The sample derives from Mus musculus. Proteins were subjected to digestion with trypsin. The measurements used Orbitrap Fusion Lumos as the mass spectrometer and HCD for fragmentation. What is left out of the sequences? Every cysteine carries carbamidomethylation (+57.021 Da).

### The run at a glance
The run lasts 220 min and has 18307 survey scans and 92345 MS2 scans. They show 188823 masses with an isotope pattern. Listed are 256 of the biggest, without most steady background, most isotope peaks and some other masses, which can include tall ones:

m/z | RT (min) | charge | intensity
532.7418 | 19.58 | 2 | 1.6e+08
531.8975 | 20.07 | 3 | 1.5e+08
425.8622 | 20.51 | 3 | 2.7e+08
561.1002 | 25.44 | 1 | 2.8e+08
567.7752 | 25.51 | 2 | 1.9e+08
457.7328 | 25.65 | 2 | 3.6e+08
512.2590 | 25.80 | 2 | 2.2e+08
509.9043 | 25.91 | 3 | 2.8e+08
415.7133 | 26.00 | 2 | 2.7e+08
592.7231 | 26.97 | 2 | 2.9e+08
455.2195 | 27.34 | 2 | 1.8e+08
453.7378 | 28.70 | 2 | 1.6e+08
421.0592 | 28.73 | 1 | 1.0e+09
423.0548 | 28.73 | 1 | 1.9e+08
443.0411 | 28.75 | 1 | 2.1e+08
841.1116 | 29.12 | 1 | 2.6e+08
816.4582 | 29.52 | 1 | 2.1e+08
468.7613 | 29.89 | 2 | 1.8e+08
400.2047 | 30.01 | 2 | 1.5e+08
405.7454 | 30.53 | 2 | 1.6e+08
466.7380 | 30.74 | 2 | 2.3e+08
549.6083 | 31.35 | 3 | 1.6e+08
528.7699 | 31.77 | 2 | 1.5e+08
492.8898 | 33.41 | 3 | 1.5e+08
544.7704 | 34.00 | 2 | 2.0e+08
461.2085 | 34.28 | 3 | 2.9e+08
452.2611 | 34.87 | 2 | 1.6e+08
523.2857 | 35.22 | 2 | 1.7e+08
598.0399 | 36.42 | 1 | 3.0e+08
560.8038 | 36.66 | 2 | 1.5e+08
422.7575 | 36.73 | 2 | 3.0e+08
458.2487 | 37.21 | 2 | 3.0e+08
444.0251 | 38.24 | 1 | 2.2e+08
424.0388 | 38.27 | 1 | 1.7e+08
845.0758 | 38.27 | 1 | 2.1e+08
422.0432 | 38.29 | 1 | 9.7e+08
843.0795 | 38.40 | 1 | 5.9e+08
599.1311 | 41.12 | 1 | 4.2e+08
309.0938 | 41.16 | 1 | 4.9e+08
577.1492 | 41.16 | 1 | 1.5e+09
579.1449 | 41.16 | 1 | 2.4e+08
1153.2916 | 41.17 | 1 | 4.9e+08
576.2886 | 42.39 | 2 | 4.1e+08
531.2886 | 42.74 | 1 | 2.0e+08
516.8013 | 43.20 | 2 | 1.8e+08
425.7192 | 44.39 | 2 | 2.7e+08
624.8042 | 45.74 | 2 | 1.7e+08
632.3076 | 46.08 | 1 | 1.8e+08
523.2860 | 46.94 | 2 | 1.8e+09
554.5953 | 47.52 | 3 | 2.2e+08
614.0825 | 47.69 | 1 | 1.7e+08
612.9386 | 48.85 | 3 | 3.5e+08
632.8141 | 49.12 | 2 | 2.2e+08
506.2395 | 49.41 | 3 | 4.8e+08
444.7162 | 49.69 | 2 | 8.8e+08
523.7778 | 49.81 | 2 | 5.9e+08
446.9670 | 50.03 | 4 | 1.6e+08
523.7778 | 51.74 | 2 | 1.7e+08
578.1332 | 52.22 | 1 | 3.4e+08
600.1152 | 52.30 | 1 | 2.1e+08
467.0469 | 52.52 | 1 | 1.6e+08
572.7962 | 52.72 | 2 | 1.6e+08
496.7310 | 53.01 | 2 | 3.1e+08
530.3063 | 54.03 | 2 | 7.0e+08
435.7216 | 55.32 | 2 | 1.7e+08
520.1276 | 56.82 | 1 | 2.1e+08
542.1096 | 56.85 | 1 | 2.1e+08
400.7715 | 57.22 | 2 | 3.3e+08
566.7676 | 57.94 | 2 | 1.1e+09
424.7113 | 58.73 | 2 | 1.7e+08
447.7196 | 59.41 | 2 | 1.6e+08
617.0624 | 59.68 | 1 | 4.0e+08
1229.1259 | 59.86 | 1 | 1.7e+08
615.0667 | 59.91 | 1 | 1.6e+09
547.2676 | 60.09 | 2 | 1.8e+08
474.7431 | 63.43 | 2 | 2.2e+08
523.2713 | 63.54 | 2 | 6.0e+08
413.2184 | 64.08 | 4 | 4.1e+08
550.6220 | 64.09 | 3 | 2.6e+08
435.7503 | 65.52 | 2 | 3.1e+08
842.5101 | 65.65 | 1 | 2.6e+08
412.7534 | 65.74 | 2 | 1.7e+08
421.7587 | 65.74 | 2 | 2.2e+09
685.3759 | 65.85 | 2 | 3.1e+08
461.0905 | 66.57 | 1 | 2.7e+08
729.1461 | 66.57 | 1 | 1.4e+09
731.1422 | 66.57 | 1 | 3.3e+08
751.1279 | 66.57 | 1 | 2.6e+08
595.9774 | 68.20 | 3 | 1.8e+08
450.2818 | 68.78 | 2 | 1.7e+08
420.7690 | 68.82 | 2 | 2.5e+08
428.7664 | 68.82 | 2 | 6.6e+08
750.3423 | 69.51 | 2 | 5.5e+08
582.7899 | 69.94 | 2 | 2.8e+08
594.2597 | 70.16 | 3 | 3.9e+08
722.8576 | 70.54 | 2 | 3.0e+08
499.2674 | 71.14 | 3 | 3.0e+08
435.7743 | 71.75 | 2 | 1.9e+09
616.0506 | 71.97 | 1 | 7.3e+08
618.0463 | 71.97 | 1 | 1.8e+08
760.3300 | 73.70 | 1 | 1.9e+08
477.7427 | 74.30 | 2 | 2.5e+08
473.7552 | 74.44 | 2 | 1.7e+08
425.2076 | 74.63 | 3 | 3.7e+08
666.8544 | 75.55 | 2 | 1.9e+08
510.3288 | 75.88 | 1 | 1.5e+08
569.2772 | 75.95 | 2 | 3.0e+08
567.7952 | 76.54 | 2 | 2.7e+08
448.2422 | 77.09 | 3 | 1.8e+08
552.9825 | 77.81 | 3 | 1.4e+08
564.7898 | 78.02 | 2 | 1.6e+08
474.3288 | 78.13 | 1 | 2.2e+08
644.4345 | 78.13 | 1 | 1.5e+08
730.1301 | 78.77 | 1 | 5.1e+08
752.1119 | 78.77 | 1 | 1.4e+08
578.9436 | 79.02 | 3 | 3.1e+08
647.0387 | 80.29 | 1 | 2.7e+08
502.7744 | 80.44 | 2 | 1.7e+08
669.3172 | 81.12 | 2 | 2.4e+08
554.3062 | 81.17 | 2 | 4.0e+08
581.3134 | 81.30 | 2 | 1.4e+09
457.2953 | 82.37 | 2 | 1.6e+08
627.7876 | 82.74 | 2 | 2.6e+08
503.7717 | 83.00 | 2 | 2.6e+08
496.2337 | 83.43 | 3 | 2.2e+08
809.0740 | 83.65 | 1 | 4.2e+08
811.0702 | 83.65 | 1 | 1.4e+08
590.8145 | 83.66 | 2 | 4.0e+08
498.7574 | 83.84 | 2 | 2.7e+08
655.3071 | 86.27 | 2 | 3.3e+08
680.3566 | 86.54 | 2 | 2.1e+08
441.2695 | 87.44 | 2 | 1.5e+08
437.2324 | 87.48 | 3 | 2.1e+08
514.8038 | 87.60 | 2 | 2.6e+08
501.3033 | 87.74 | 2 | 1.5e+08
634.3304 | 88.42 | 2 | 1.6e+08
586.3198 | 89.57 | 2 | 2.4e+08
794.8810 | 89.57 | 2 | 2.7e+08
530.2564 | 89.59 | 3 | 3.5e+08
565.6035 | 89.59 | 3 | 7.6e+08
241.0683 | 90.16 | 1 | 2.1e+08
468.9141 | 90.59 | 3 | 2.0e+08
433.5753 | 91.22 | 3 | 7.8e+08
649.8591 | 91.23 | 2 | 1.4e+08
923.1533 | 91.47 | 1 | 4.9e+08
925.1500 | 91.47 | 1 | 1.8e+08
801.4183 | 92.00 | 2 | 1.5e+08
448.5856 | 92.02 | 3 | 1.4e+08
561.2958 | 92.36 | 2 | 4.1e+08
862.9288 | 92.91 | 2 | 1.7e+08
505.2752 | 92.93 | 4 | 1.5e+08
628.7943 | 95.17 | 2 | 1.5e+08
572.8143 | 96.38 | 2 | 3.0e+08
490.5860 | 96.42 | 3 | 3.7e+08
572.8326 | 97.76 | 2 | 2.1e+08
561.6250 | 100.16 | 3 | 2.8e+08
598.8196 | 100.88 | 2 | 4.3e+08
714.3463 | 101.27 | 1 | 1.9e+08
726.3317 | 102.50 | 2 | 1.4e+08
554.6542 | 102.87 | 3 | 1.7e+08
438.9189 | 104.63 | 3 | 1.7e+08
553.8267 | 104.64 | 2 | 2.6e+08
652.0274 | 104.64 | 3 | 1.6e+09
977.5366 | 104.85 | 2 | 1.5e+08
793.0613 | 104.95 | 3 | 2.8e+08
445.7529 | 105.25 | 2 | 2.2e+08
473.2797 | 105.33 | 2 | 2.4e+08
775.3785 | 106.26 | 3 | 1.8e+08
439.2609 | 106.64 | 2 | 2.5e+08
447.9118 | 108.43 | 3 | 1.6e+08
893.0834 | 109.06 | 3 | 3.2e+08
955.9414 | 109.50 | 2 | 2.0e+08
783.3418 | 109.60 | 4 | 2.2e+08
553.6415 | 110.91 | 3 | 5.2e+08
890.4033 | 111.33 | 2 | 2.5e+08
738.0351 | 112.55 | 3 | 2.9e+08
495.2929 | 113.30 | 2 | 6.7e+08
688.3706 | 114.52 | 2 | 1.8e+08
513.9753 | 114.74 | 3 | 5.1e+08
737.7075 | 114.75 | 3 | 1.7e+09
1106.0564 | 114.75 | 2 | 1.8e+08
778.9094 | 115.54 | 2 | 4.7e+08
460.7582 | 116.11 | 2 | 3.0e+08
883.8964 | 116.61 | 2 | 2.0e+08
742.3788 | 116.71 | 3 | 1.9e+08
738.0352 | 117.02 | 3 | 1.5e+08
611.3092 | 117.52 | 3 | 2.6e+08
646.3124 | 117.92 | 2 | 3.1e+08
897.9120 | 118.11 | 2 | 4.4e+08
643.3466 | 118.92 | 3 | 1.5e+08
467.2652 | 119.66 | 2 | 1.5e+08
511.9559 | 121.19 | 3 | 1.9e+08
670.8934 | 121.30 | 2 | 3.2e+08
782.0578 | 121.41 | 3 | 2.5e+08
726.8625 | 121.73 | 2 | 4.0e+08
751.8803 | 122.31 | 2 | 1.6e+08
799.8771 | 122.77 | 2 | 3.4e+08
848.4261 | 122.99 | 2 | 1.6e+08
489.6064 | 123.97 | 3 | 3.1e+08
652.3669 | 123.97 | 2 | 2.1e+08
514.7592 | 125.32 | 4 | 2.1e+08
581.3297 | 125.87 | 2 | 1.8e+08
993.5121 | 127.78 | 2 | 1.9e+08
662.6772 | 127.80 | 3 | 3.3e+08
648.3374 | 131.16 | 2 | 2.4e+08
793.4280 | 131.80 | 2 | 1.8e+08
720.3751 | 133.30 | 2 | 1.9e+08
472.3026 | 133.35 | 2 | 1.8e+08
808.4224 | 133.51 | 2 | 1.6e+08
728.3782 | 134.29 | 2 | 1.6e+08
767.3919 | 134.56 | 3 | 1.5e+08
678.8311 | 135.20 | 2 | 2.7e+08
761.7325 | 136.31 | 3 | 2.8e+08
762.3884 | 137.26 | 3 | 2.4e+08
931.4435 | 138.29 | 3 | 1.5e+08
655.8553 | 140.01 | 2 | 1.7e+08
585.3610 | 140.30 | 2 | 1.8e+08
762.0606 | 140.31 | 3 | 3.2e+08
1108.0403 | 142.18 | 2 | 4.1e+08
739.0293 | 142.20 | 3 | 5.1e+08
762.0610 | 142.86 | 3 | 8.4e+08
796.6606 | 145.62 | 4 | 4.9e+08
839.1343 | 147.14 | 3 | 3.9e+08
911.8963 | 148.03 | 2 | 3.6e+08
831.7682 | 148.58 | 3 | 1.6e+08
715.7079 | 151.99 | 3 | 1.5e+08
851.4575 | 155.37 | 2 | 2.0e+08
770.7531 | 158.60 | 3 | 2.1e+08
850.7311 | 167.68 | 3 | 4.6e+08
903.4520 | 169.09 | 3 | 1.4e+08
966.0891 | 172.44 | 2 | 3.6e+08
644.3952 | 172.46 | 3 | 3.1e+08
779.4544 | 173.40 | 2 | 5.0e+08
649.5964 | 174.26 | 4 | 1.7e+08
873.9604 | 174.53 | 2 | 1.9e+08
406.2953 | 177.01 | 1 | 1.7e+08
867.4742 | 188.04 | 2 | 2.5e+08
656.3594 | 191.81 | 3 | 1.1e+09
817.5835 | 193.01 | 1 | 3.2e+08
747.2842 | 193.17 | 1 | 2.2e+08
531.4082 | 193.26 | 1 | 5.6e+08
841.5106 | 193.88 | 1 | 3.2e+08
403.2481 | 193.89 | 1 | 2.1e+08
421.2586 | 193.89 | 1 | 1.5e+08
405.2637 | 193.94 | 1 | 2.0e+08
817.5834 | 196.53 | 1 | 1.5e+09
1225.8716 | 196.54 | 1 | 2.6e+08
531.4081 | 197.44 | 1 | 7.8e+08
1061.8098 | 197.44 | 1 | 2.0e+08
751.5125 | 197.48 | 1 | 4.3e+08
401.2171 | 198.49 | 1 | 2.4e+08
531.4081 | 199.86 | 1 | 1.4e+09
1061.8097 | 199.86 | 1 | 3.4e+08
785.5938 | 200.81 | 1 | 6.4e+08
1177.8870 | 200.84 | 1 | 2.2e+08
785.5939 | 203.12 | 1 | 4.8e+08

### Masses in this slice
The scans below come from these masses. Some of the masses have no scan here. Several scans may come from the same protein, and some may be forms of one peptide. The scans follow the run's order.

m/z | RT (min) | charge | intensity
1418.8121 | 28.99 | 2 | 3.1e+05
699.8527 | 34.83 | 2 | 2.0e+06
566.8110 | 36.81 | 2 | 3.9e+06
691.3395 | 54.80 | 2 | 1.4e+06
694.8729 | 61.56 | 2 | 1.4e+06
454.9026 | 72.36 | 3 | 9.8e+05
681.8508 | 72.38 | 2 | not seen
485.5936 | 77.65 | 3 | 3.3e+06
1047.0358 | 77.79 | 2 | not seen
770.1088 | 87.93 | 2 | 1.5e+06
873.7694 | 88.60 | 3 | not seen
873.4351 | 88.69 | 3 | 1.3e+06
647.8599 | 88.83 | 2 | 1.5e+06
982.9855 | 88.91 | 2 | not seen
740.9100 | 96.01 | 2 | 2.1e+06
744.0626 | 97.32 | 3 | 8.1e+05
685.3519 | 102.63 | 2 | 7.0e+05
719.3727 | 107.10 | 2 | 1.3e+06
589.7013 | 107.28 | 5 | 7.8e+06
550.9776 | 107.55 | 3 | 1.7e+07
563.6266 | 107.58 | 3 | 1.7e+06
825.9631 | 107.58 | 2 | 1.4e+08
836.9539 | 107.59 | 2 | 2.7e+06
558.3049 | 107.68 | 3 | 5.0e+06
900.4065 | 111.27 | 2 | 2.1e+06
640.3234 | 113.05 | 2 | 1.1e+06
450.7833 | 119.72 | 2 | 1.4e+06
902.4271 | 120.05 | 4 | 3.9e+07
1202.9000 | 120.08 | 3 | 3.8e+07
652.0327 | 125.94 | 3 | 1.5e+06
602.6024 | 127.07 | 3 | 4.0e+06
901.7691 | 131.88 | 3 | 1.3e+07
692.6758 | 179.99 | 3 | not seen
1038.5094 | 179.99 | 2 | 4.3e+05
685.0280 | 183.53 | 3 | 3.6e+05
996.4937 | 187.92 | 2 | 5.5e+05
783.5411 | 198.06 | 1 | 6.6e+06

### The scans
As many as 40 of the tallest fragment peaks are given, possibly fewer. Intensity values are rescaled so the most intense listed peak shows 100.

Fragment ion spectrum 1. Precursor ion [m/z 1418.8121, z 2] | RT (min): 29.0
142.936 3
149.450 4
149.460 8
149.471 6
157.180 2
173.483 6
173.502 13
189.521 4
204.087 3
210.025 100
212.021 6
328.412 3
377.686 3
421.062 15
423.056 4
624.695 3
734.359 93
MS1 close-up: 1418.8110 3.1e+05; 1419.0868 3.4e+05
Candidate: no confident match

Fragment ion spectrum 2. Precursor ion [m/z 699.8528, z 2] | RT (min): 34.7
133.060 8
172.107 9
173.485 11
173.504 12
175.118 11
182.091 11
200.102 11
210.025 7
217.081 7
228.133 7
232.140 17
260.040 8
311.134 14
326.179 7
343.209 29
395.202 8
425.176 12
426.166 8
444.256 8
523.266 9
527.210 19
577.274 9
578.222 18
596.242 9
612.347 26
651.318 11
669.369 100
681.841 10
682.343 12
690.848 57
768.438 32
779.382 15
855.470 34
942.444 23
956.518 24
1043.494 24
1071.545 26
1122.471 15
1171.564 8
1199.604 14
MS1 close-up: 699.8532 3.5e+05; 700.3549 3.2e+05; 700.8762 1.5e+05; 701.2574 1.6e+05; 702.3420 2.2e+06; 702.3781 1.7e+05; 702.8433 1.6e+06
Candidate: QAQDTSVGPATPAR
Assignment confidence: firm
Next best: none
Peak labels: {"a2": 172.107, "y1": 175.118, "b2-H2O": 182.091, "b2": 200.102, "internal DT": 217.081, "b3-NH3": 311.134, "y3-NH3": 326.179, "y3": 343.209, "b4-H2O": 425.176, "b4-NH3": 426.166, "y4": 444.256, "b5-NH3": 527.210, "y6": 612.347, "y7": 669.369, "precursor-H2O^2+": 690.848, "y8": 768.438, "y9": 855.470, "y10": 956.518, "y11": 1071.545, "y12": 1199.604}
Further peaks fit a co-eluting peptide: INQTYQQQYGR (2+, m/z 699.84): b2 228.133, y2 232.140, y3 395.202, y4 523.266, y5 651.318, y6 779.382, y7 942.444, y8 1043.494

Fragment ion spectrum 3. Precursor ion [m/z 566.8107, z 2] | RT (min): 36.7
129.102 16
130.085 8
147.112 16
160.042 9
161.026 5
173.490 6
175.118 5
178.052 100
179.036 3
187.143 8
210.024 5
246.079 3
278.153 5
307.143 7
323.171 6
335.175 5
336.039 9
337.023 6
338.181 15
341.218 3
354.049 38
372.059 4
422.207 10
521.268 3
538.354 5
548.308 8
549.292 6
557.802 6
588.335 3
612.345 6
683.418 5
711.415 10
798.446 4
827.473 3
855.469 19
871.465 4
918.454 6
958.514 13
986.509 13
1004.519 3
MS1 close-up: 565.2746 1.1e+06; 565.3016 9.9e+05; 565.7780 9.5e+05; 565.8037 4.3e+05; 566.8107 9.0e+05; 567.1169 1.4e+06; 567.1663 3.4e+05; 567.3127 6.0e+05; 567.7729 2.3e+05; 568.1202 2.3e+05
Candidate: VNREIVSGMK
Assignment confidence: firm
Next best: none
Peak labels: {"y1-H2O": 129.102, "y1-NH3": 130.085, "y1": 147.112, "y2": 278.153, "y3": 335.175, "y4": 422.207, "precursor-H2O^2+": 557.802, "b5": 612.345, "a6": 683.418, "b6": 711.415, "b7": 798.446, "a8": 827.473, "b8": 855.469, "a9": 958.514, "b9": 986.509}

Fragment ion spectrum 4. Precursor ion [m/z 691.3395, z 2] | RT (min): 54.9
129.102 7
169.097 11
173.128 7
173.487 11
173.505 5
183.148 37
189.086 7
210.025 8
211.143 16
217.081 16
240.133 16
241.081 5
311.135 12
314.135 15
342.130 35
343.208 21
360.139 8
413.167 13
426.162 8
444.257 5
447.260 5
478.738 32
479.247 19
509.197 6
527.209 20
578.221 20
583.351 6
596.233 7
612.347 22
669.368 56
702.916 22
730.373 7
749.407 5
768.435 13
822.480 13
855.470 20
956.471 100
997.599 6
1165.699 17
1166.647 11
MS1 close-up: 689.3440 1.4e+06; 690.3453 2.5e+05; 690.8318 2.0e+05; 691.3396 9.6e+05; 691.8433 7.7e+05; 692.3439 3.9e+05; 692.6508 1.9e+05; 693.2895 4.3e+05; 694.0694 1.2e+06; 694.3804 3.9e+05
Compared with scan 2, this peptide measures about 17.03 Da lighter. Shared peaks include that scan's y3, y4, y6, y7, y8 and y9.
Candidate: (-17.03)-QAQDTSVGPATPAR
Assignment confidence: firm
Next best: none
Peak labels: {"b3": 311.135, "y3": 343.208, "b4": 426.162, "y4": 444.257, "b5-H2O": 509.197, "b5": 527.209, "b6-H2O": 596.233, "y6": 612.347, "y7": 669.368, "y8": 768.435, "y9": 855.470}

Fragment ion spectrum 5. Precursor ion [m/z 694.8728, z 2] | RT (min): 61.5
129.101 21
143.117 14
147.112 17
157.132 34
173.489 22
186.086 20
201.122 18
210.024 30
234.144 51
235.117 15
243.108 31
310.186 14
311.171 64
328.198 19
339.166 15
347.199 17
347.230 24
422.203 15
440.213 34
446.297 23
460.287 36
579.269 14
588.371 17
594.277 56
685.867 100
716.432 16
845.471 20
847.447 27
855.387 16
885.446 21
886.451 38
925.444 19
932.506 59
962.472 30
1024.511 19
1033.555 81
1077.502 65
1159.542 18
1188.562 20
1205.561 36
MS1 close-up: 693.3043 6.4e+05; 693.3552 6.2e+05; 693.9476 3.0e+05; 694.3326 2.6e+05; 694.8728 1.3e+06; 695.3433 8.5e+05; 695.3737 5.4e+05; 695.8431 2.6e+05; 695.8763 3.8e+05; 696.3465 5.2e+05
Candidate: QGGITSEQAAVISK
Assignment confidence: firm
Next best: none
Peak labels: {"y1-H2O": 129.101, "y1": 147.112, "b2": 186.086, "internal IS": 201.122, "y2": 234.144, "b3": 243.108, "b4-NH3": 339.166, "y3": 347.230, "b5-NH3": 440.213, "y4": 446.297, "y6": 588.371, "precursor-H2O^2+": 685.867, "y7": 716.432, "y8": 845.471, "b9-NH3": 855.387, "b10-H2O": 925.444, "y9": 932.506, "b11-H2O": 1024.511, "y10": 1033.555}
Further peaks fit a co-eluting peptide: AIQDDCQVITAR (2+, m/z 695.34): y4 460.287, y7 847.447, y8 962.472, y9 1077.502, y10 1205.561

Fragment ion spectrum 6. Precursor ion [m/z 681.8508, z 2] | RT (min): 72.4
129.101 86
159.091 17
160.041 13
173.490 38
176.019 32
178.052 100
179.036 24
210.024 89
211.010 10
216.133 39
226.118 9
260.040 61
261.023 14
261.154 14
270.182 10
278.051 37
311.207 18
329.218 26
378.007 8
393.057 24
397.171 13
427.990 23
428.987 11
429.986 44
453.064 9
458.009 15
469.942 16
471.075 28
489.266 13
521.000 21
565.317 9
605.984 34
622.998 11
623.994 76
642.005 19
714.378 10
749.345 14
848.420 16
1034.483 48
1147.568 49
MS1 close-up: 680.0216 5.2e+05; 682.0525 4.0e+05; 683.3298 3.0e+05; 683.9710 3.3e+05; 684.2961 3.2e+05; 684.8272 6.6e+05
Candidate: SKLGEVMEEVNK
Assignment confidence: firm
Next best: none
Peak labels: {"y1-H2O": 129.101, "b2": 216.133, "y2": 261.154, "b3-H2O": 311.207, "b3": 329.218, "y4": 489.266, "y6": 749.345, "y7": 848.420, "y9": 1034.483, "y10": 1147.568}

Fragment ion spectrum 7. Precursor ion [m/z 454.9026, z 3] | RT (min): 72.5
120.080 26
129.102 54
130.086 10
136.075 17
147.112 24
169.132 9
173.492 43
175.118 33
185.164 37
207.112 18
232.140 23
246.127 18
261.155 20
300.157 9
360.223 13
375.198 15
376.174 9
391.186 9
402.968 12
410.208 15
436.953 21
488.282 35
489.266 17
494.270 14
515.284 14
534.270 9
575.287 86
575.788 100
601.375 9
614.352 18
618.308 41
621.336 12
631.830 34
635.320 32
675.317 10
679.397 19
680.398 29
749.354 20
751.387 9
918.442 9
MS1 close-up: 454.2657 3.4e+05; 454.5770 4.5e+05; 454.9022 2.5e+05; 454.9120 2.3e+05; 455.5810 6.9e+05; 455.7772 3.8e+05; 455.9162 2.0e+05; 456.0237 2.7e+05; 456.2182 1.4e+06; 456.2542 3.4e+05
The same neutral mass as scan 6, at another charge and at about the same time. The peaks in common include that scan's y2, y4 and y6.
Candidate: SKLGEVMEEVNK
Assignment confidence: firm
Next best: none
Peak labels: {"y1-H2O": 129.102, "y1-NH3": 130.086, "y1": 147.112, "y2": 261.155, "y3": 360.223, "y4": 489.266, "b5": 515.284, "b6": 614.352, "y5": 618.308, "y6": 749.354}

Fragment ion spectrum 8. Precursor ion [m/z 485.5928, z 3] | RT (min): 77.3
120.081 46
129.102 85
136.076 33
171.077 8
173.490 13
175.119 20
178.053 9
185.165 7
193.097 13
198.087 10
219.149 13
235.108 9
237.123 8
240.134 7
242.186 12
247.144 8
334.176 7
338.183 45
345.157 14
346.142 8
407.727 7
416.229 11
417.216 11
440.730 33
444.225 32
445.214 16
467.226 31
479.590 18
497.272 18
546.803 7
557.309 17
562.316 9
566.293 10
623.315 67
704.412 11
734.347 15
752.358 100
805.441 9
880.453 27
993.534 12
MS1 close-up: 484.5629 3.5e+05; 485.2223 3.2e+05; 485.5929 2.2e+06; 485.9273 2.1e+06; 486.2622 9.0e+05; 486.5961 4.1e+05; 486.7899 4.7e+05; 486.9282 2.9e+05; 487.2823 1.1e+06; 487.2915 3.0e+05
Candidate: QSFVLKEGVEYR
Assignment confidence: firm
Next best: none
Peak labels: {"Imm-F": 120.081, "Imm-Y": 136.076, "y1": 175.119, "b2-H2O": 198.087, "internal FV-CO": 219.149, "internal SF": 235.108, "internal LK": 242.186, "internal FV": 247.144, "internal SFV": 334.176, "y2": 338.183, "b3-H2O": 345.157, "b3-NH3": 346.142, "b7-H2O^2+": 407.727, "y7^2+": 440.730, "b4-H2O": 444.225, "y3": 467.226, "precursor-H2O^3+": 479.590, "y8^2+": 497.272, "y9^2+": 546.803, "b5-H2O": 557.309, "y4": 566.293, "y5": 623.315, "y6-H2O": 734.347, "y6": 752.358, "y7": 880.453, "y8": 993.534}

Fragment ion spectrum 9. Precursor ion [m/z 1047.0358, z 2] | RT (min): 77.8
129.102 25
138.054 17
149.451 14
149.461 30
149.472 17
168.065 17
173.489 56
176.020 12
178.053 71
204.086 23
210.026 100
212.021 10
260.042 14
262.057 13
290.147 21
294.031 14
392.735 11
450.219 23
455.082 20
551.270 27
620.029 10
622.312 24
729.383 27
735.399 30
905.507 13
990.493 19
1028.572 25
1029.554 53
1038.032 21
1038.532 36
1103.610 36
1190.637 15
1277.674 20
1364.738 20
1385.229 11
Candidate: KLTAEADSSSPTGILATSESK
Assignment confidence: good
Next best: none
Peak labels: {"y4": 450.219, "y5": 551.270, "y6": 622.312, "b7": 729.383, "y7": 735.399, "y9": 905.507, "b10": 990.493, "precursor-H2O^2+": 1038.032, "precursor-NH3^2+": 1038.532, "y11": 1103.610, "y12": 1190.637, "y13": 1277.674}

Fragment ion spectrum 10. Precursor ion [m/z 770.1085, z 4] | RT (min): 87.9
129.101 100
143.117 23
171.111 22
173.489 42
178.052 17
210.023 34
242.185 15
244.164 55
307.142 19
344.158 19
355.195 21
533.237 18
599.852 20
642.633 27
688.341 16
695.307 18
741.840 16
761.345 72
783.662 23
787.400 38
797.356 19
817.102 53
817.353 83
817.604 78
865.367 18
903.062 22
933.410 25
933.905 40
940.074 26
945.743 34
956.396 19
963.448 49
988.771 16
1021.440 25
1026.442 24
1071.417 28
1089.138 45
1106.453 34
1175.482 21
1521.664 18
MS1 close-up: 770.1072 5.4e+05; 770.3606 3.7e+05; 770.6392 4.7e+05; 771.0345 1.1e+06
Candidate: LKELMIHCWGSQSENRPSFQDCEPK picked at isotope +1
Assignment confidence: good
Next best: none
Peak labels: {"y1-H2O": 129.101, "b2": 242.185, "y2": 244.164, "y3-H2O": 355.195, "y4": 533.237, "y19^3+": 783.662, "y13^2+": 797.356, "y16^2+": 933.410, "y16^2+ iso1": 933.905, "y23^3+": 945.743, "y17^2+": 1026.442, "y18^2+": 1106.453}

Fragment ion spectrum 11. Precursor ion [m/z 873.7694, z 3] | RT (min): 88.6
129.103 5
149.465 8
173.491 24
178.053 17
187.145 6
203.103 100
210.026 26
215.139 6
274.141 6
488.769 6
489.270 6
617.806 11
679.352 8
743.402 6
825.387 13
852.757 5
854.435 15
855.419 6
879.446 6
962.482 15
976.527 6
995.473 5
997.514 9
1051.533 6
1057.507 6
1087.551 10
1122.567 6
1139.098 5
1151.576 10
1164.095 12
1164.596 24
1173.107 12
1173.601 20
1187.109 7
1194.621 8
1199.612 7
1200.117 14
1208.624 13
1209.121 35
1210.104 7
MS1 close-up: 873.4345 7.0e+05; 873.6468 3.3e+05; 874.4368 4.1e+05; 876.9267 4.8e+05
Candidate: TLTLCHQPEATLPARPQEEATAPS picked at isotope +1
Assignment confidence: tentative
Next best: none
Peak labels: {"a2": 187.145, "y2": 203.103, "b2": 215.139, "y3": 274.141, "b11-H2O^2+": 617.806, "internal PARPQE": 679.352, "b7": 854.435, "b20^2+": 1122.567, "b10": 1151.576, "b21-H2O^2+": 1164.095, "b21-NH3^2+": 1164.596, "b21^2+": 1173.107, "b21^2+ iso1": 1173.601, "b22-H2O^2+": 1199.612, "b22-NH3^2+": 1200.117, "b22^2+": 1208.624, "b22^2+ iso1": 1209.121}

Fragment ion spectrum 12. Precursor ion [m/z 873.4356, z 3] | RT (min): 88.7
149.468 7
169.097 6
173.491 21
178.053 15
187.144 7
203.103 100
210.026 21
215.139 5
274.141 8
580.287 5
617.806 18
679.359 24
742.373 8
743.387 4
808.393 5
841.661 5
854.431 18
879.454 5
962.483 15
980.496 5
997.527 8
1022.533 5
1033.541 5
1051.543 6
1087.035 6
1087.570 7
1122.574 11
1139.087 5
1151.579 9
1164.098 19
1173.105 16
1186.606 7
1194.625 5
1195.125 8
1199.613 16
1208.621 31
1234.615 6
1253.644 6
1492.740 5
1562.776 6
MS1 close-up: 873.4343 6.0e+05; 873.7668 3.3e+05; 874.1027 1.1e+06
Candidate: TLTLCHQPEATLPARPQEEATAPS
Assignment confidence: good
Next best: none
Peak labels: {"internal PA": 169.097, "a2": 187.144, "y2": 203.103, "b2": 215.139, "y3": 274.141, "b11-H2O^2+": 617.806, "internal PARPQE": 679.359, "b7": 854.431, "b18^2+": 1022.533, "b19^2+": 1087.035, "b20^2+": 1122.574, "b10": 1151.579, "b21-H2O^2+": 1164.098, "b21^2+": 1173.105, "b22-H2O^2+": 1199.613, "b22^2+": 1208.621, "b11-H2O": 1234.615, "y12": 1253.644}

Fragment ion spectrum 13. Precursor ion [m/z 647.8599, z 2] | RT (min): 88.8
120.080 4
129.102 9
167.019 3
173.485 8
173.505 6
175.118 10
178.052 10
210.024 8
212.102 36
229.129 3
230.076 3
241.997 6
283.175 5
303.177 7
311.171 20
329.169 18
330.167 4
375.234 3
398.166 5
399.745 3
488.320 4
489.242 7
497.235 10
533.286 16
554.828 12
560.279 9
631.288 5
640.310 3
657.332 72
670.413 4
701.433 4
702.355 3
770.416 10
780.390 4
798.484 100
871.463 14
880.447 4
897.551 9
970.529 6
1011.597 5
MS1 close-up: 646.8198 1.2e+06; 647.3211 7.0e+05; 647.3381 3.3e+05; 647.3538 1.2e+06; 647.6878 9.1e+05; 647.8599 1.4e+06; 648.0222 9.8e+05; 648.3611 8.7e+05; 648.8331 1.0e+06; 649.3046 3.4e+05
Candidate: ADPNVPNVIVTR
Assignment confidence: firm
Next best: none
Peak labels: {"y1": 175.118, "internal PNV": 311.171, "y3": 375.234, "b4": 398.166, "y7^2+": 399.745, "y4": 488.320, "b5": 497.235, "y10^2+": 554.828, "y6": 701.433, "y7": 798.484, "y8": 897.551, "y9": 1011.597}

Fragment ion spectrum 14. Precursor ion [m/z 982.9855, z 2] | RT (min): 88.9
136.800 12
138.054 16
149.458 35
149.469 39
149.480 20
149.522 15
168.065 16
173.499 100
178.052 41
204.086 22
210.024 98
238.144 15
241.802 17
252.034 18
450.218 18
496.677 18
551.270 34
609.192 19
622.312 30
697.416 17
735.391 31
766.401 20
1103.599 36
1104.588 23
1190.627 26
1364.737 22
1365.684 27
Compared with scan 9, this peptide measures about 128.10 Da lighter. Recurring here: that scan's y4, y5, y6, y7, y11 and y12.
Candidate: LTAEADSSSPTGILATSESK
Assignment confidence: good
Next best: none
Peak labels: {"y4": 450.218, "y5": 551.270, "y6": 622.312, "y7": 735.391, "y11": 1103.599, "y12": 1190.627}

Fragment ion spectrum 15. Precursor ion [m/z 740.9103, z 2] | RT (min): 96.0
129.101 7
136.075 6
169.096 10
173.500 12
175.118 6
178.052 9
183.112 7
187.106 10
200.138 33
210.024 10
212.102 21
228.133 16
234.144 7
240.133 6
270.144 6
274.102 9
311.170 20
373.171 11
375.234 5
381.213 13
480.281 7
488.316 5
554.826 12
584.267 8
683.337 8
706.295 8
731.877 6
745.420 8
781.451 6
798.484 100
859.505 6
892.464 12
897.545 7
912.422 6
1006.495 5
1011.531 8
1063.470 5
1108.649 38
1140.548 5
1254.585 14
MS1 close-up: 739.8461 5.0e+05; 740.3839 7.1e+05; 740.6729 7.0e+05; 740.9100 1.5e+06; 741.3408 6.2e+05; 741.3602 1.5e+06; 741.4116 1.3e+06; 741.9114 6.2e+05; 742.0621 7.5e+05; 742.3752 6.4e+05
Against scan 13, the neutral mass is about 186.10 Da heavier. Shared peaks include that scan's y1, y3, y4, y7, y8 and y10^2+. Moved by the same mass: scan 13's b4 to 584.267 (b6 here), b5 to 683.337 (b7 here).
Candidate: VSADPNVPNVIVTR
Assignment confidence: firm
Next best: none
Peak labels: {"b2-H2O": 169.096, "y1": 175.118, "b2": 187.106, "internal PN": 212.102, "b3-H2O": 240.133, "internal SAD": 274.102, "internal PNV": 311.170, "b4": 373.171, "y3": 375.234, "y4": 488.316, "y10^2+": 554.826, "b6": 584.267, "b7": 683.337, "y7-NH3": 781.451, "y7": 798.484, "y8": 897.545, "y10": 1108.649}

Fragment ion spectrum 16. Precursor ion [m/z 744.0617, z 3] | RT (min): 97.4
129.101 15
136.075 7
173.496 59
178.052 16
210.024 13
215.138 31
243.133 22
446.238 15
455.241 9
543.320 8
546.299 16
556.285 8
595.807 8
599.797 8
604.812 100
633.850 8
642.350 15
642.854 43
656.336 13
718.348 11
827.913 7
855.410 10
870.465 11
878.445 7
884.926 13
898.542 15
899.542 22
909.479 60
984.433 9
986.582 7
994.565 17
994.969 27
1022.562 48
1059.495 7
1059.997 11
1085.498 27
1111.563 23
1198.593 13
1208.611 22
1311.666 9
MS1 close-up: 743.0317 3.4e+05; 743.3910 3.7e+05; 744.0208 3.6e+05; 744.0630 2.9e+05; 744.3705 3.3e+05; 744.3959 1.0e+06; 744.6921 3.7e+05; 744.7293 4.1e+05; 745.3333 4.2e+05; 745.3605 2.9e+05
Candidate: QSRPPLTELPPGSPETPGLEK
Assignment confidence: good
Next best: none
Peak labels: {"y1-H2O": 129.101, "b8-H2O^2+": 446.238, "b8^2+": 455.241, "y11^2+": 556.285, "y12-H2O^2+": 595.807, "y12^2+": 604.812, "y8": 870.465, "b8": 909.479, "a9": 994.565, "b9": 1022.562, "y11": 1111.563, "y12": 1208.611}
Further peaks fit a co-eluting peptide: IEGYDDQVLITEHGDLGNSR (3+, m/z 744.36): b2 243.133, y5 546.299, y7 718.348, y8 855.410, y10 1085.498, y12 1311.666

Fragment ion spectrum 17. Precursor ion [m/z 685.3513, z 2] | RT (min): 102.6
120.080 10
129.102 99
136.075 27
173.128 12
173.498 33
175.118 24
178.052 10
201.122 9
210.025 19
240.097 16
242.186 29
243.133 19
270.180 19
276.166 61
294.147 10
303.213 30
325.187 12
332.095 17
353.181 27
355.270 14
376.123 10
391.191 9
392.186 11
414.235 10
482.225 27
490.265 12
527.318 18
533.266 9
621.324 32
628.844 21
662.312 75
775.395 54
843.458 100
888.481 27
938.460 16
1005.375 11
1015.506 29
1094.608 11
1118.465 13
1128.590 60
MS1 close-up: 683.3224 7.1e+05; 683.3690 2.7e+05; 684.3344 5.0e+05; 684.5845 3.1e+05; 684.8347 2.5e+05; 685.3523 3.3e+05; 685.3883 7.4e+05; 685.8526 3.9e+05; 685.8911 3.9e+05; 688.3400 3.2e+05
Candidate: (-17.03)-QQLELLEDDKR
Assignment confidence: firm
Next best: none
Peak labels: {"y1": 175.118, "b2": 240.097, "y2": 303.213, "a3": 325.187, "b3": 353.181, "b4": 482.225, "y4": 533.266, "y10-NH3^2+": 621.324, "y5": 662.312, "y6": 775.395, "y7": 888.481}

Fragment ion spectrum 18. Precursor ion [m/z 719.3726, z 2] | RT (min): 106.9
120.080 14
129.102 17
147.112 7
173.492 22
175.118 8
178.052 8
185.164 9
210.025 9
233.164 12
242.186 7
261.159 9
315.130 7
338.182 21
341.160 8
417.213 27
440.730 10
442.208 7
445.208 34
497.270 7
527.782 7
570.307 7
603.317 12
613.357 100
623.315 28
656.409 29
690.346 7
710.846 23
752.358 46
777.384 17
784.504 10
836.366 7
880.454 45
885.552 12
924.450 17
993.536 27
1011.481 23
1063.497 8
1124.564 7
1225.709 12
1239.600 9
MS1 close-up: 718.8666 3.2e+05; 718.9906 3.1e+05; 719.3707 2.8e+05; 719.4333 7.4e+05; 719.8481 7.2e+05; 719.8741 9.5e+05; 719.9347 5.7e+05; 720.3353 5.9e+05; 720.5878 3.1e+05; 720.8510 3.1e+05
Compared with scan 8, the neutral mass is about 17.03 Da lighter. Recurring here: that scan's y1, y2, y5, y6, y7, y7^2+, y8 and y8^2+.
Candidate: (-17.03)-QSFVLKEGVEYR
Assignment confidence: firm
Next best: none
Peak labels: {"Imm-F": 120.080, "y1": 175.118, "y2": 338.182, "a4": 417.213, "y7^2+": 440.730, "b4": 445.208, "y8^2+": 497.270, "y5": 623.315, "y6": 752.358, "y7": 880.454, "y8": 993.536}
Further peaks fit a co-eluting peptide: QADLSFSSPVEMK (2+, m/z 719.85): y1 147.112, b3 315.130, y5 603.317, y6 690.346, y7 777.384, y8 924.450, y9 1011.481, y10 1124.564, y11 1239.600

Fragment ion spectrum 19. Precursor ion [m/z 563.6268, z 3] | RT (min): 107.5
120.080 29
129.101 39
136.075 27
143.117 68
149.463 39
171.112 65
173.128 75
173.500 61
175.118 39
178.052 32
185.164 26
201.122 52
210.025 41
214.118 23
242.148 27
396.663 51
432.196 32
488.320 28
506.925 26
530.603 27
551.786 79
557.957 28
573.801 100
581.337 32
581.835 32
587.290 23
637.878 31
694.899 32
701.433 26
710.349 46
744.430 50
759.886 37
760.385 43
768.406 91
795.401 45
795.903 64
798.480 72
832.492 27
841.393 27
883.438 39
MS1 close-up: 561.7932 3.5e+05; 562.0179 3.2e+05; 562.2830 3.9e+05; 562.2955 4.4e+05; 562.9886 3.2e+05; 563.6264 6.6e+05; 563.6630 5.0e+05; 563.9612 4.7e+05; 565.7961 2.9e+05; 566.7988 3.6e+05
Candidate: VAVSADPNVPNVIVTR with a calcium ion in place of two protons (+37.947 Da) (unlocalised)
Assignment confidence: tentative
Next best: none
Peak labels: {"a2": 143.117, "b2": 171.112, "y1": 175.118, "y4": 488.320, "y14^3+": 506.925, "y15^3+": 530.603, "precursor-NH3^3+": 557.957, "y6": 701.433, "y13^2+": 710.349, "y14^2+": 759.886, "y14^2+ iso1": 760.385, "y15^2+": 795.401, "y15^2+ iso1": 795.903, "y7": 798.480}

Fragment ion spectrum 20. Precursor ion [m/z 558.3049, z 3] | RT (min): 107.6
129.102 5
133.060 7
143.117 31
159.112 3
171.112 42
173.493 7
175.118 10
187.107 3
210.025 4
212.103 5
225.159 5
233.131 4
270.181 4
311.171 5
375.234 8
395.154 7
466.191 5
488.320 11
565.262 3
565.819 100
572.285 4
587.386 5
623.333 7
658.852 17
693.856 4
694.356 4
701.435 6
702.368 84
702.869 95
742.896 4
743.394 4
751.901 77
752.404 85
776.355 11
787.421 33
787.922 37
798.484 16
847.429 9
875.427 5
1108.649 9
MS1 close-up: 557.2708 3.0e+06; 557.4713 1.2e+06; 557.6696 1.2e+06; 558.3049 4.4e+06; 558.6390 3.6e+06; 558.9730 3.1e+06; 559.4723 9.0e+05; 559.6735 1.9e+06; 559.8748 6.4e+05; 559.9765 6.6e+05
Relative to scan 15, the neutral mass is about 192.09 Da heavier. Recurring here: scan 15's y1, y3, y4, y7 and y10. Moved by the same mass: that scan's b4 to 565.262 (b6 here), b6 to 776.355 (b8 here), b7 to 875.427 (b9 here).
Candidate: VAVSADPNVPNVIVTR with a sodium ion in place of a proton (+21.982 Da) (unlocalised)
Assignment confidence: good
Next best: none
Peak labels: {"a2": 143.117, "internal VS-CO": 159.112, "b2": 171.112, "y1": 175.118, "internal VS": 187.107, "internal PN": 212.103, "b3": 270.181, "internal PNV": 311.171, "y3": 375.234, "internal VSAD(+21.98)": 395.154, "y4": 488.320, "b6": 565.262, "y5": 587.386, "y11^2+": 623.333, "y12^2+": 658.852, "y13-NH3^2+": 693.856, "y13-NH3^2+ iso1": 694.356, "y6": 701.435, "y13^2+": 702.368, "y13^2+ iso1": 702.869, "y14-H2O^2+": 742.896, "y14-NH3^2+": 743.394, "y14^2+": 751.901, "y14^2+ iso1": 752.404, "b8": 776.355, "y15^2+": 787.421, "y15^2+ iso1": 787.922, "y7": 798.484, "a9": 847.429, "b9": 875.427, "y10": 1108.649}

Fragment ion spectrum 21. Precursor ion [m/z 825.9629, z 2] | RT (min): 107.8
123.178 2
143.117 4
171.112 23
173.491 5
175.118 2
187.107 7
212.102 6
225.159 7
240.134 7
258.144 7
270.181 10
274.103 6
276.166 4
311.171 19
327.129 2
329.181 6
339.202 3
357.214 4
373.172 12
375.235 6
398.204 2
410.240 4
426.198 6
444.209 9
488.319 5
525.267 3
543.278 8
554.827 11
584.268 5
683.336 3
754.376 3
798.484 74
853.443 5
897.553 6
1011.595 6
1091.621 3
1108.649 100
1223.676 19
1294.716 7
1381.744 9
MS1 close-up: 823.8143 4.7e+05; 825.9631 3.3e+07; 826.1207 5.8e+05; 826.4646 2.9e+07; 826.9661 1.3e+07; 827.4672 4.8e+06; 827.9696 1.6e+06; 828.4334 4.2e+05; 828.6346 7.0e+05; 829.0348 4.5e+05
Against scan 20, the neutral mass is about 21.98 Da lighter. The peaks in common include that scan's b2, b3, y1, y3, y4, y7 and y10. Shifted by that mass: scan 20's b6 to 543.278, b8 to 754.376, b9 to 853.443.
Candidate: VAVSADPNVPNVIVTR
Assignment confidence: firm
Next best: none
Peak labels: {"a2": 143.117, "b2": 171.112, "y1": 175.118, "internal VS": 187.107, "internal PN": 212.102, "internal AVS-H2O": 240.134, "internal AVS": 258.144, "b3": 270.181, "internal SAD": 274.103, "y2": 276.166, "internal PNV": 311.171, "internal DPN": 327.129, "internal AVSA": 329.181, "b4-H2O": 339.202, "b4": 357.214, "internal VSAD": 373.172, "y3": 375.235, "b5-H2O": 410.240, "internal DPNV": 426.198, "y4": 488.319, "b6-H2O": 525.267, "b6": 543.278, "y10^2+": 554.827, "b8": 754.376, "y7": 798.484, "b9": 853.443, "y8": 897.553, "y9": 1011.595, "y10-NH3": 1091.621, "y10": 1108.649, "y11": 1223.676, "y12": 1294.716, "y13": 1381.744}

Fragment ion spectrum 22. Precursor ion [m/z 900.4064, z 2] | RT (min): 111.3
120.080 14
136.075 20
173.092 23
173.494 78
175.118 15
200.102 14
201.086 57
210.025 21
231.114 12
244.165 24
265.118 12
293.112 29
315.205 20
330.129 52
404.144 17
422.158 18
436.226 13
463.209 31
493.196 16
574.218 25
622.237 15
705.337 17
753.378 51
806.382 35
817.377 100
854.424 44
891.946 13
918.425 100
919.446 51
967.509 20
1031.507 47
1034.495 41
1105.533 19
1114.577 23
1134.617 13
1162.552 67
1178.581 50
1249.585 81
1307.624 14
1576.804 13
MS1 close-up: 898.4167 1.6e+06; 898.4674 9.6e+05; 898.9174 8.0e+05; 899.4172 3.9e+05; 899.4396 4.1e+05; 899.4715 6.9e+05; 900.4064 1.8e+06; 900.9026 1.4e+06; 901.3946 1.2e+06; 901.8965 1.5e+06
Candidate: AEEYEFLTPM(+15.99)EEAPK
Assignment confidence: firm
Next best: none
Peak labels: {"Imm-F": 120.080, "Imm-Y": 136.075, "a2": 173.092, "b2": 201.086, "y2": 244.165, "internal EY-CO": 265.118, "internal EY": 293.112, "y3": 315.205, "b3": 330.129, "internal EEY-H2O": 404.144, "internal EEY": 422.158, "b4": 493.196, "internal PM(+15.99)EEA": 574.218, "b5": 622.237, "y7-CH4SO": 753.378, "y7": 817.377, "y8-CH4SO": 854.424, "y8": 918.425, "y9-CH4SO": 967.509, "y9": 1031.507, "y10-CH4SO": 1114.577, "y10": 1178.581, "y11": 1307.624}

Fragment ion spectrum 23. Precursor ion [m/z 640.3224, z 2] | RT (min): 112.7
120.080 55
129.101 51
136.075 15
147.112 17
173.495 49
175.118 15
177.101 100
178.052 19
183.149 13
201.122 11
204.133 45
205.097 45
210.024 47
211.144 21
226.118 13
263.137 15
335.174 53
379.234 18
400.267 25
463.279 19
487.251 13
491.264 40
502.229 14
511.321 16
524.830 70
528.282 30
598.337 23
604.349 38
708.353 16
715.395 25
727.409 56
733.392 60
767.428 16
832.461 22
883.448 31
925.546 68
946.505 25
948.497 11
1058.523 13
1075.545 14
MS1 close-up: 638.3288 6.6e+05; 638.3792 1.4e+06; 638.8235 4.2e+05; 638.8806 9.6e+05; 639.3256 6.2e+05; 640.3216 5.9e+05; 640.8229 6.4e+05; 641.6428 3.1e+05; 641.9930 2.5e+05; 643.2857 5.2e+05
Candidate: GFENVELGVMGK
Assignment confidence: firm
Next best: none
Peak labels: {"Imm-F": 120.080, "y1-H2O": 129.101, "y1": 147.112, "a2": 177.101, "y2": 204.133, "b2": 205.097, "y3": 335.174, "y5": 491.264, "y6": 604.349, "y7": 733.392, "y8": 832.461, "y9": 946.505, "y10-NH3": 1058.523, "y10": 1075.545}

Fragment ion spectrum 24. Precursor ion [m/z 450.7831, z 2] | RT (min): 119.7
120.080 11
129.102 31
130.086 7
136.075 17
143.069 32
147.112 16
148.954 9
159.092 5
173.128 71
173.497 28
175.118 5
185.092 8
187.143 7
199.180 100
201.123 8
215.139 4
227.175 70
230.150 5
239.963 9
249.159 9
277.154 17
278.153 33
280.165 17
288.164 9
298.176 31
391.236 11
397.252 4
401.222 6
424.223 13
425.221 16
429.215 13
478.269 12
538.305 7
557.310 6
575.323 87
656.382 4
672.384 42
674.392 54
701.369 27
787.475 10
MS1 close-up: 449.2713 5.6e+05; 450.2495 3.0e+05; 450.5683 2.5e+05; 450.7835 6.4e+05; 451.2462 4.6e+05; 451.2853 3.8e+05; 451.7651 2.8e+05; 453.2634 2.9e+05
Candidate: LLVPSLMK
Assignment confidence: firm
Next best: none
Peak labels: {"y1-H2O": 129.102, "y1-NH3": 130.086, "y1": 147.112, "internal SL-CO": 173.128, "internal PS": 185.092, "a2": 199.180, "internal SL": 201.123, "b2": 227.175, "y2": 278.153, "internal PSL-H2O": 280.165, "y5^2+": 288.164, "internal PSL": 298.176, "y3": 391.236, "internal PSLM": 429.215, "y4": 478.269, "y5-H2O": 557.310, "y5": 575.323, "y6-H2O": 656.382, "y6": 674.392, "y7": 787.475}

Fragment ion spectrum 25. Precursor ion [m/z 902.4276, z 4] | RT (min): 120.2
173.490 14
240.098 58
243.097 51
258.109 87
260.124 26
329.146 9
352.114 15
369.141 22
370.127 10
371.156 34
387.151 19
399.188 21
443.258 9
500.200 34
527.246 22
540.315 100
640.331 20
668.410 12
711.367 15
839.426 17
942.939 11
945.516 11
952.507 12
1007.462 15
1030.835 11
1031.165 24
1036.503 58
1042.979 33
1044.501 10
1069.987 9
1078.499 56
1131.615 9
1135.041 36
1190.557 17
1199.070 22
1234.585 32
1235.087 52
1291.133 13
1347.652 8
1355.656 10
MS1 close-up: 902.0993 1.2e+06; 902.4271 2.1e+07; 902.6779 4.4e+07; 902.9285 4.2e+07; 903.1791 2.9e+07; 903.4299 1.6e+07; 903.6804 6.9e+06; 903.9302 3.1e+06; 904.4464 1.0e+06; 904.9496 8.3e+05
Candidate: (+42.01)-AEQEPTAEQLAQIAAENEEDEHSVNYKPPAQK
Assignment confidence: firm
Next best: none
Peak labels: {"internal EQ-H2O": 240.098, "b2": 243.097, "internal EQ": 258.109, "internal AEQ": 329.146, "internal EQE-H2O": 369.141, "b3": 371.156, "internal EQE": 387.151, "internal EPTA": 399.188, "y4": 443.258, "b4": 500.200, "internal PTAEQ": 527.246, "y5": 540.315, "internal PTAEQL": 640.331, "y6": 668.410, "y16^2+": 942.939, "y8": 945.516, "y17^2+": 1007.462, "y28^3+": 1036.503, "y18^2+": 1042.979, "y19-NH3^2+": 1069.987, "y19^2+": 1078.499, "y10": 1131.615, "y20^2+": 1135.041, "y21-NH3^2+": 1190.557, "y21^2+": 1199.070, "y22^2+": 1234.585, "y22^2+ iso1": 1235.087, "y23^2+": 1291.133}

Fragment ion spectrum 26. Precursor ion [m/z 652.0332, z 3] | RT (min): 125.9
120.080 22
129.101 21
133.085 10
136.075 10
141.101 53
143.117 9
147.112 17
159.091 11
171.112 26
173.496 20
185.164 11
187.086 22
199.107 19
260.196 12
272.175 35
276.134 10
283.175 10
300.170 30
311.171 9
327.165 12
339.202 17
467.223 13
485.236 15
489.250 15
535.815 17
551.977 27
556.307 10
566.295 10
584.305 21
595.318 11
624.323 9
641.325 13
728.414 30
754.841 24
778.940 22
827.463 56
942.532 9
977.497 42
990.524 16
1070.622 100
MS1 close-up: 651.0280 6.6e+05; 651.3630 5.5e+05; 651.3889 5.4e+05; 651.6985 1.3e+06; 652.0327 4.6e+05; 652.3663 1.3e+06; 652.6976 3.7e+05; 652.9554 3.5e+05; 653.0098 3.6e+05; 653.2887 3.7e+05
Candidate: LWPTGASAVPLVSREELK picked at isotope +1
Assignment confidence: good
Next best: none
Peak labels: {"y1-H2O": 129.101, "y1": 147.112, "Imm-W": 159.091, "y2": 260.196, "a2": 272.175, "b2": 300.170, "internal PTGA": 327.165, "internal PTGASA": 485.236, "y9^2+": 535.815, "y16^3+": 551.977, "y14^2+": 728.414, "y15^2+": 778.940, "y16^2+": 827.463, "y9": 1070.622}

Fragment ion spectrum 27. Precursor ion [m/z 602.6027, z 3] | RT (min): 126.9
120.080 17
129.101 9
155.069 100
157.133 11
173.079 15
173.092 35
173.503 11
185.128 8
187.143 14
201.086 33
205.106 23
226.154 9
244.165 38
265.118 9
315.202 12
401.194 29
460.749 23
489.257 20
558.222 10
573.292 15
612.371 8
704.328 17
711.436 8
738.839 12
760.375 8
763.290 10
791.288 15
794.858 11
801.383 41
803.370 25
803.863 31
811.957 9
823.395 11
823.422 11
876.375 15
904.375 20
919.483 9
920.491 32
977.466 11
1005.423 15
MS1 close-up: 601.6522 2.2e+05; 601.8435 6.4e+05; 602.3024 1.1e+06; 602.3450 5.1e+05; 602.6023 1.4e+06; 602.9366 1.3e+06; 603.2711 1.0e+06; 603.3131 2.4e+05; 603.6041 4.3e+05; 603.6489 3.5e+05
Compared with scan 22, this peptide measures about 5.99 Da heavier. Shared peaks include that scan's b2, y2 and y3.
Candidate: AEEYEFLTPMEEAPK plus a sodium ion in place of a proton (+21.982 Da), site not determined
Assignment confidence: good
Next best: none
Peak labels: {"Imm-F": 120.080, "y1-H2O": 129.101, "a2": 173.092, "b2": 201.086, "y2-H2O": 226.154, "y2": 244.165, "y3": 315.202, "y7^2+": 401.194, "internal PMEEA": 558.222, "y5": 573.292, "y6": 704.328, "y12^2+": 738.839, "a6": 763.290, "b6": 791.288, "y13-NH3^2+": 794.858, "y7": 801.383, "y13^2+": 803.370, "a7": 876.375, "b7": 904.375, "b8": 1005.423}

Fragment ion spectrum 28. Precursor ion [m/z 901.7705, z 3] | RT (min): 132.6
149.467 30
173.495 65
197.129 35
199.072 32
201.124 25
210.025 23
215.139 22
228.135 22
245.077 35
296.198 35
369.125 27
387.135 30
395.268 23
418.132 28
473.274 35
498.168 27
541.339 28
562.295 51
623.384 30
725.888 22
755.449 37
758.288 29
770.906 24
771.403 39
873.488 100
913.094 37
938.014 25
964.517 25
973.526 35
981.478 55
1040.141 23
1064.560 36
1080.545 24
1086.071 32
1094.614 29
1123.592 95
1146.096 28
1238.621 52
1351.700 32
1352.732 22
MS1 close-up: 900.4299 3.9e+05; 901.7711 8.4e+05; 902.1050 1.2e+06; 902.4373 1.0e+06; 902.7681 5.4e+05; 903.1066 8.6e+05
Candidate: CVGSEN(-17.03)QAEPVVVLDPVSTHEPQTK
Assignment confidence: speculative
Next best: CVGSENQ(-17.03)AEPVVVLDPVSTHEPQTK [speculative]
Same sequence; the site is what is uncertain.
Peak labels for the leading candidate: {"y4-H2O^2+": 228.135, "internal PVVV": 395.268, "y4": 473.274, "y10^2+": 562.295, "internal PVVVLD": 623.384, "y13^2+": 725.888, "b7": 758.288, "y16^2+": 873.488, "y17^2+": 938.014, "y18-H2O^2+": 964.517, "y18^2+": 973.526, "y20^2+": 1086.071, "y10": 1123.592, "y11": 1238.621, "y12": 1351.700}

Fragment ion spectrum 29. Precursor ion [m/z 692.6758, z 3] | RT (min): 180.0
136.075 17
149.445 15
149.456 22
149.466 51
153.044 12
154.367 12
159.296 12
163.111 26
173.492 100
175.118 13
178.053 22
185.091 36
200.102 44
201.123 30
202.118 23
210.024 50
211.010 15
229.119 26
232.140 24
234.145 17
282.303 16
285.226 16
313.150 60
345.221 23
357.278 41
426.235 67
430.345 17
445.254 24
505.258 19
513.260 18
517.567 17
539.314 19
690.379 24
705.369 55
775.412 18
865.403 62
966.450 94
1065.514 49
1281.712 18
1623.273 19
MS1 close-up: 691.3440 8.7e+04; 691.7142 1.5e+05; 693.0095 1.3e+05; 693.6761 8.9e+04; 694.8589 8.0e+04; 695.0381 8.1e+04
Candidate: (+42.01)-AAQLLEEDVVTCSICLGR
Assignment confidence: firm
Next best: none
Peak labels: {"y1": 175.118, "b2": 185.091, "internal AQ": 200.102, "internal VT": 201.123, "y2": 232.140, "b3": 313.150, "y3": 345.221, "b4": 426.235, "y4": 505.258, "b5": 539.314, "y6": 705.369, "y7": 865.403, "y8": 966.450, "y9": 1065.514}

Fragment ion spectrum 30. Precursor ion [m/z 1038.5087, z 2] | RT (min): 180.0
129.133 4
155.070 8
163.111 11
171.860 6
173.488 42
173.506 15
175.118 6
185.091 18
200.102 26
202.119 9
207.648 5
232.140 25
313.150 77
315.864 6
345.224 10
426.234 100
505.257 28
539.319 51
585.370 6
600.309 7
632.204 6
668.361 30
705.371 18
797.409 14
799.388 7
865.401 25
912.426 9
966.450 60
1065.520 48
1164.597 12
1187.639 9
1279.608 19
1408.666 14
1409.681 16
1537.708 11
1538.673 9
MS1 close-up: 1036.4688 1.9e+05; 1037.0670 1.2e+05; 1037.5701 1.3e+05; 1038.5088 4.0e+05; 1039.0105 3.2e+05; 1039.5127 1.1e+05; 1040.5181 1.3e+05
The same neutral mass as scan 29, at another charge and at about the same time. Shared peaks include scan 29's y1, y2, y3, y4, y6, y7, y8 and y9.
Candidate: (+42.01)-AAQLLEEDVVTCSICLGR
Assignment confidence: firm
Next best: none
Peak labels: {"y1": 175.118, "b2": 185.091, "internal AQ": 200.102, "y2": 232.140, "b3": 313.150, "y3": 345.224, "b4": 426.234, "y4": 505.257, "b5": 539.319, "b6": 668.361, "y6": 705.371, "b7": 797.409, "y7": 865.401, "b8": 912.426, "y8": 966.450, "y9": 1065.520, "y10": 1164.597, "y11": 1279.608, "y12": 1408.666, "y12 iso1": 1409.681, "y13": 1537.708}

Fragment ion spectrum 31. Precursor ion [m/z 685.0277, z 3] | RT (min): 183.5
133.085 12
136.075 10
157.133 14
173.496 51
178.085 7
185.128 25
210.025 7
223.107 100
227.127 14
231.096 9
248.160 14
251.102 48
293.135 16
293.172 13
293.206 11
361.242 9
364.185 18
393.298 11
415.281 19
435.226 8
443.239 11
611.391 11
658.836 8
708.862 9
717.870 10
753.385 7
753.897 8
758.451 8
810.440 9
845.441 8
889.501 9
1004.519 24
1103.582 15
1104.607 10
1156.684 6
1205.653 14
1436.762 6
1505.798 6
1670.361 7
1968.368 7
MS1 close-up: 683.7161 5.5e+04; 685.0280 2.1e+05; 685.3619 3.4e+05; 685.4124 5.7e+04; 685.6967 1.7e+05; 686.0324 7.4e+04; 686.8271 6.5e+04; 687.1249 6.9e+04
Candidate: SYLALATETVDMFHLLTK
Assignment confidence: firm
Next best: none
Peak labels: {"Imm-Y": 136.075, "internal LA-CO": 157.133, "internal LA": 185.128, "a2": 223.107, "internal TE": 231.096, "y2": 248.160, "b2": 251.102, "y3": 361.242, "b3": 364.185, "b4": 435.226, "y5": 611.391, "y11-NH3^2+": 658.836, "y12-H2O^2+": 708.862, "y12^2+": 717.870, "y13^2+": 753.385, "y6": 758.451, "y15^2+": 845.441, "y7": 889.501, "y8": 1004.519, "y9": 1103.582}

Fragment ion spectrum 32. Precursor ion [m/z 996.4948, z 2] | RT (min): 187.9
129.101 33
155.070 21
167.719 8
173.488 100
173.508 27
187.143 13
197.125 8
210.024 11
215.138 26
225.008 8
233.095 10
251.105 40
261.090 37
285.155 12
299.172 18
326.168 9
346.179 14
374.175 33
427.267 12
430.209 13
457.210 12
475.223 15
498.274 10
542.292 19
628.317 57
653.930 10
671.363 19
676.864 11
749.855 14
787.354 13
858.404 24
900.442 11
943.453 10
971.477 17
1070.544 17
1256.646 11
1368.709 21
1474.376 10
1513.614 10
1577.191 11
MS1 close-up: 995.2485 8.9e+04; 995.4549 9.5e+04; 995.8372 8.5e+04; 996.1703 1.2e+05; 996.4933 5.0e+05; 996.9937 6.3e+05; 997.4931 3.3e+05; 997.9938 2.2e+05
Candidate: ALKNN(+0.98)SNDIVNAIMELTM
Assignment confidence: fair
Next best: ALKN(+0.98)NSNDIVNAIMELTM [speculative]
Same sequence; the site is what is uncertain.
Peak labels for the leading candidate: {"y2-H2O": 233.095, "y2": 251.105, "internal VNA": 285.155, "internal NAI": 299.172, "y3-H2O": 346.179, "internal IME": 374.175, "b4": 427.267, "internal NAIM": 430.209, "y4-H2O": 475.223, "b5": 542.292, "b12^2+": 628.317, "b9": 971.477, "b10": 1070.544, "b13": 1368.709}

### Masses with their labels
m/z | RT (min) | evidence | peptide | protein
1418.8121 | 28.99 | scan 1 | unknown | -
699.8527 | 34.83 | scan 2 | QAQDTSVGPATPAR | Ripk3
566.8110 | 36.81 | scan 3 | VNREIVSGMK | Arhgdia
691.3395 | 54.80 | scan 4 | (-17.03)-QAQDTSVGPATPAR | Ripk3
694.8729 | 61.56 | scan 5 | QGGITSEQAAVISK | Commd1
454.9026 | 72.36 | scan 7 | SKLGEVMEEVNK | Shtn1
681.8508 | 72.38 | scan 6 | SKLGEVMEEVNK | Shtn1
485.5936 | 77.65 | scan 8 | QSFVLKEGVEYR | Arhgdia
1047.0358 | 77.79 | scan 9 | KLTAEADSSSPTGILATSESK | Shtn1
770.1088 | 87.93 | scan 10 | LKELMIHCWGSQSENRPSFQDCEPK picked at isotope +1 | Ripk3
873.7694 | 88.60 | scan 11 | TLTLCHQPEATLPARPQEEATAPS picked at isotope +1 (uncertain) | Trim65, if the peptide is right
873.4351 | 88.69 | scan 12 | TLTLCHQPEATLPARPQEEATAPS | Trim65
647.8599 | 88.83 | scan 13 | ADPNVPNVIVTR | Arhgdia
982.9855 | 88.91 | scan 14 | LTAEADSSSPTGILATSESK | Shtn1
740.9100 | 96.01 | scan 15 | VSADPNVPNVIVTR | Arhgdia
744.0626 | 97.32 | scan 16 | QSRPPLTELPPGSPETPGLEK | Ripk3
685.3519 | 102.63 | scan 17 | (-17.03)-QQLELLEDDKR | Shtn1
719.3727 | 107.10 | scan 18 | (-17.03)-QSFVLKEGVEYR | Arhgdia
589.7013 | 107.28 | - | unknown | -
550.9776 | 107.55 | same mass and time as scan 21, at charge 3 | VAVSADPNVPNVIVTR | Arhgdia
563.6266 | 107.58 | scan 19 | VAVSADPNVPNVIVTR with a calcium ion in place of two protons (+37.947 Da) (unlocalised) (only a guess) | Arhgdia, if the peptide is right
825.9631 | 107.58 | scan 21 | VAVSADPNVPNVIVTR | Arhgdia
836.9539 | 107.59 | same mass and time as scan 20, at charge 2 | VAVSADPNVPNVIVTR with a sodium ion in place of a proton (+21.982 Da); the site is not settled | Arhgdia
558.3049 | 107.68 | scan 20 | VAVSADPNVPNVIVTR plus a sodium ion in place of a proton (+21.982 Da), site not determined | Arhgdia
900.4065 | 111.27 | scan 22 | AEEYEFLTPM(+15.99)EEAPK | Arhgdia
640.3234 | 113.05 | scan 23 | GFENVELGVMGK | Fam177a1
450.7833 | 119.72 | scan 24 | LLVPSLMK | Ube4b
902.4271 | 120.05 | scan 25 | (+42.01)-AEQEPTAEQLAQIAAENEEDEHSVNYKPPAQK | Arhgdia
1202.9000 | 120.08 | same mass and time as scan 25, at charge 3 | (+42.01)-AEQEPTAEQLAQIAAENEEDEHSVNYKPPAQK | Arhgdia
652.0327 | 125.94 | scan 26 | LWPTGASAVPLVSREELK picked at isotope +1 | Ripk3
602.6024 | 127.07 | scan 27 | AEEYEFLTPMEEAPK plus a sodium ion in place of a proton (+21.982 Da), site not determined | Arhgdia
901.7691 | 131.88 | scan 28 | CVGSEN(-17.03)QAEPVVVLDPVSTHEPQTK (only a guess) | Shtn1, if the peptide is right
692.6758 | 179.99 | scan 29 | (+42.01)-AAQLLEEDVVTCSICLGR | Trim65
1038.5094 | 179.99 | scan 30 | (+42.01)-AAQLLEEDVVTCSICLGR | Trim65
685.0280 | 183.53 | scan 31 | SYLALATETVDMFHLLTK | Ube4b
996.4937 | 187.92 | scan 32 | ALKNN(+0.98)SNDIVNAIMELTM (site uncertain) | Naca
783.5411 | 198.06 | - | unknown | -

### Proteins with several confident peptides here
- Scans 2, 4, 10, 16 and 26: 4 peptides of Receptor-interacting serine/threonine-protein kinase 3 (Ripk3, Q9QZL0). These scans cover residues 6-23, 242-287 and 364-377 of its 486 residues.
- Scans 3, 8, 13, 15, 18, 20, 21, 22, 25 and 27: 7 peptides of Rho GDP-dissociation inhibitor 1 (Arhgdia, Q99PT1). These scans cover residues 2-33, 59-74, 100-111, 118-127 and 153-167 of its 204 residues. Scan 19 may belong here too.
- Scans 6, 7, 9, 14 and 17: 4 peptides of Shootin-1 (Shtn1, Q8K2Q9). These scans cover residues 170-181, 308-318 and 485-505 of its 631 residues. Scan 28 may belong here too.
- Scans 12, 29 and 30: 2 peptides of E3 ubiquitin-protein ligase TRIM65 (Trim65, Q8BFW4). These scans cover residues 2-19 and 499-522 of its 522 residues. Scan 11 may belong here too.
- Scans 24 and 31: 2 peptides of Ubiquitin conjugation factor E4 B (Ube4b, Q9ES00). These scans cover residues 836-843 and 956-973 of its 1173 residues.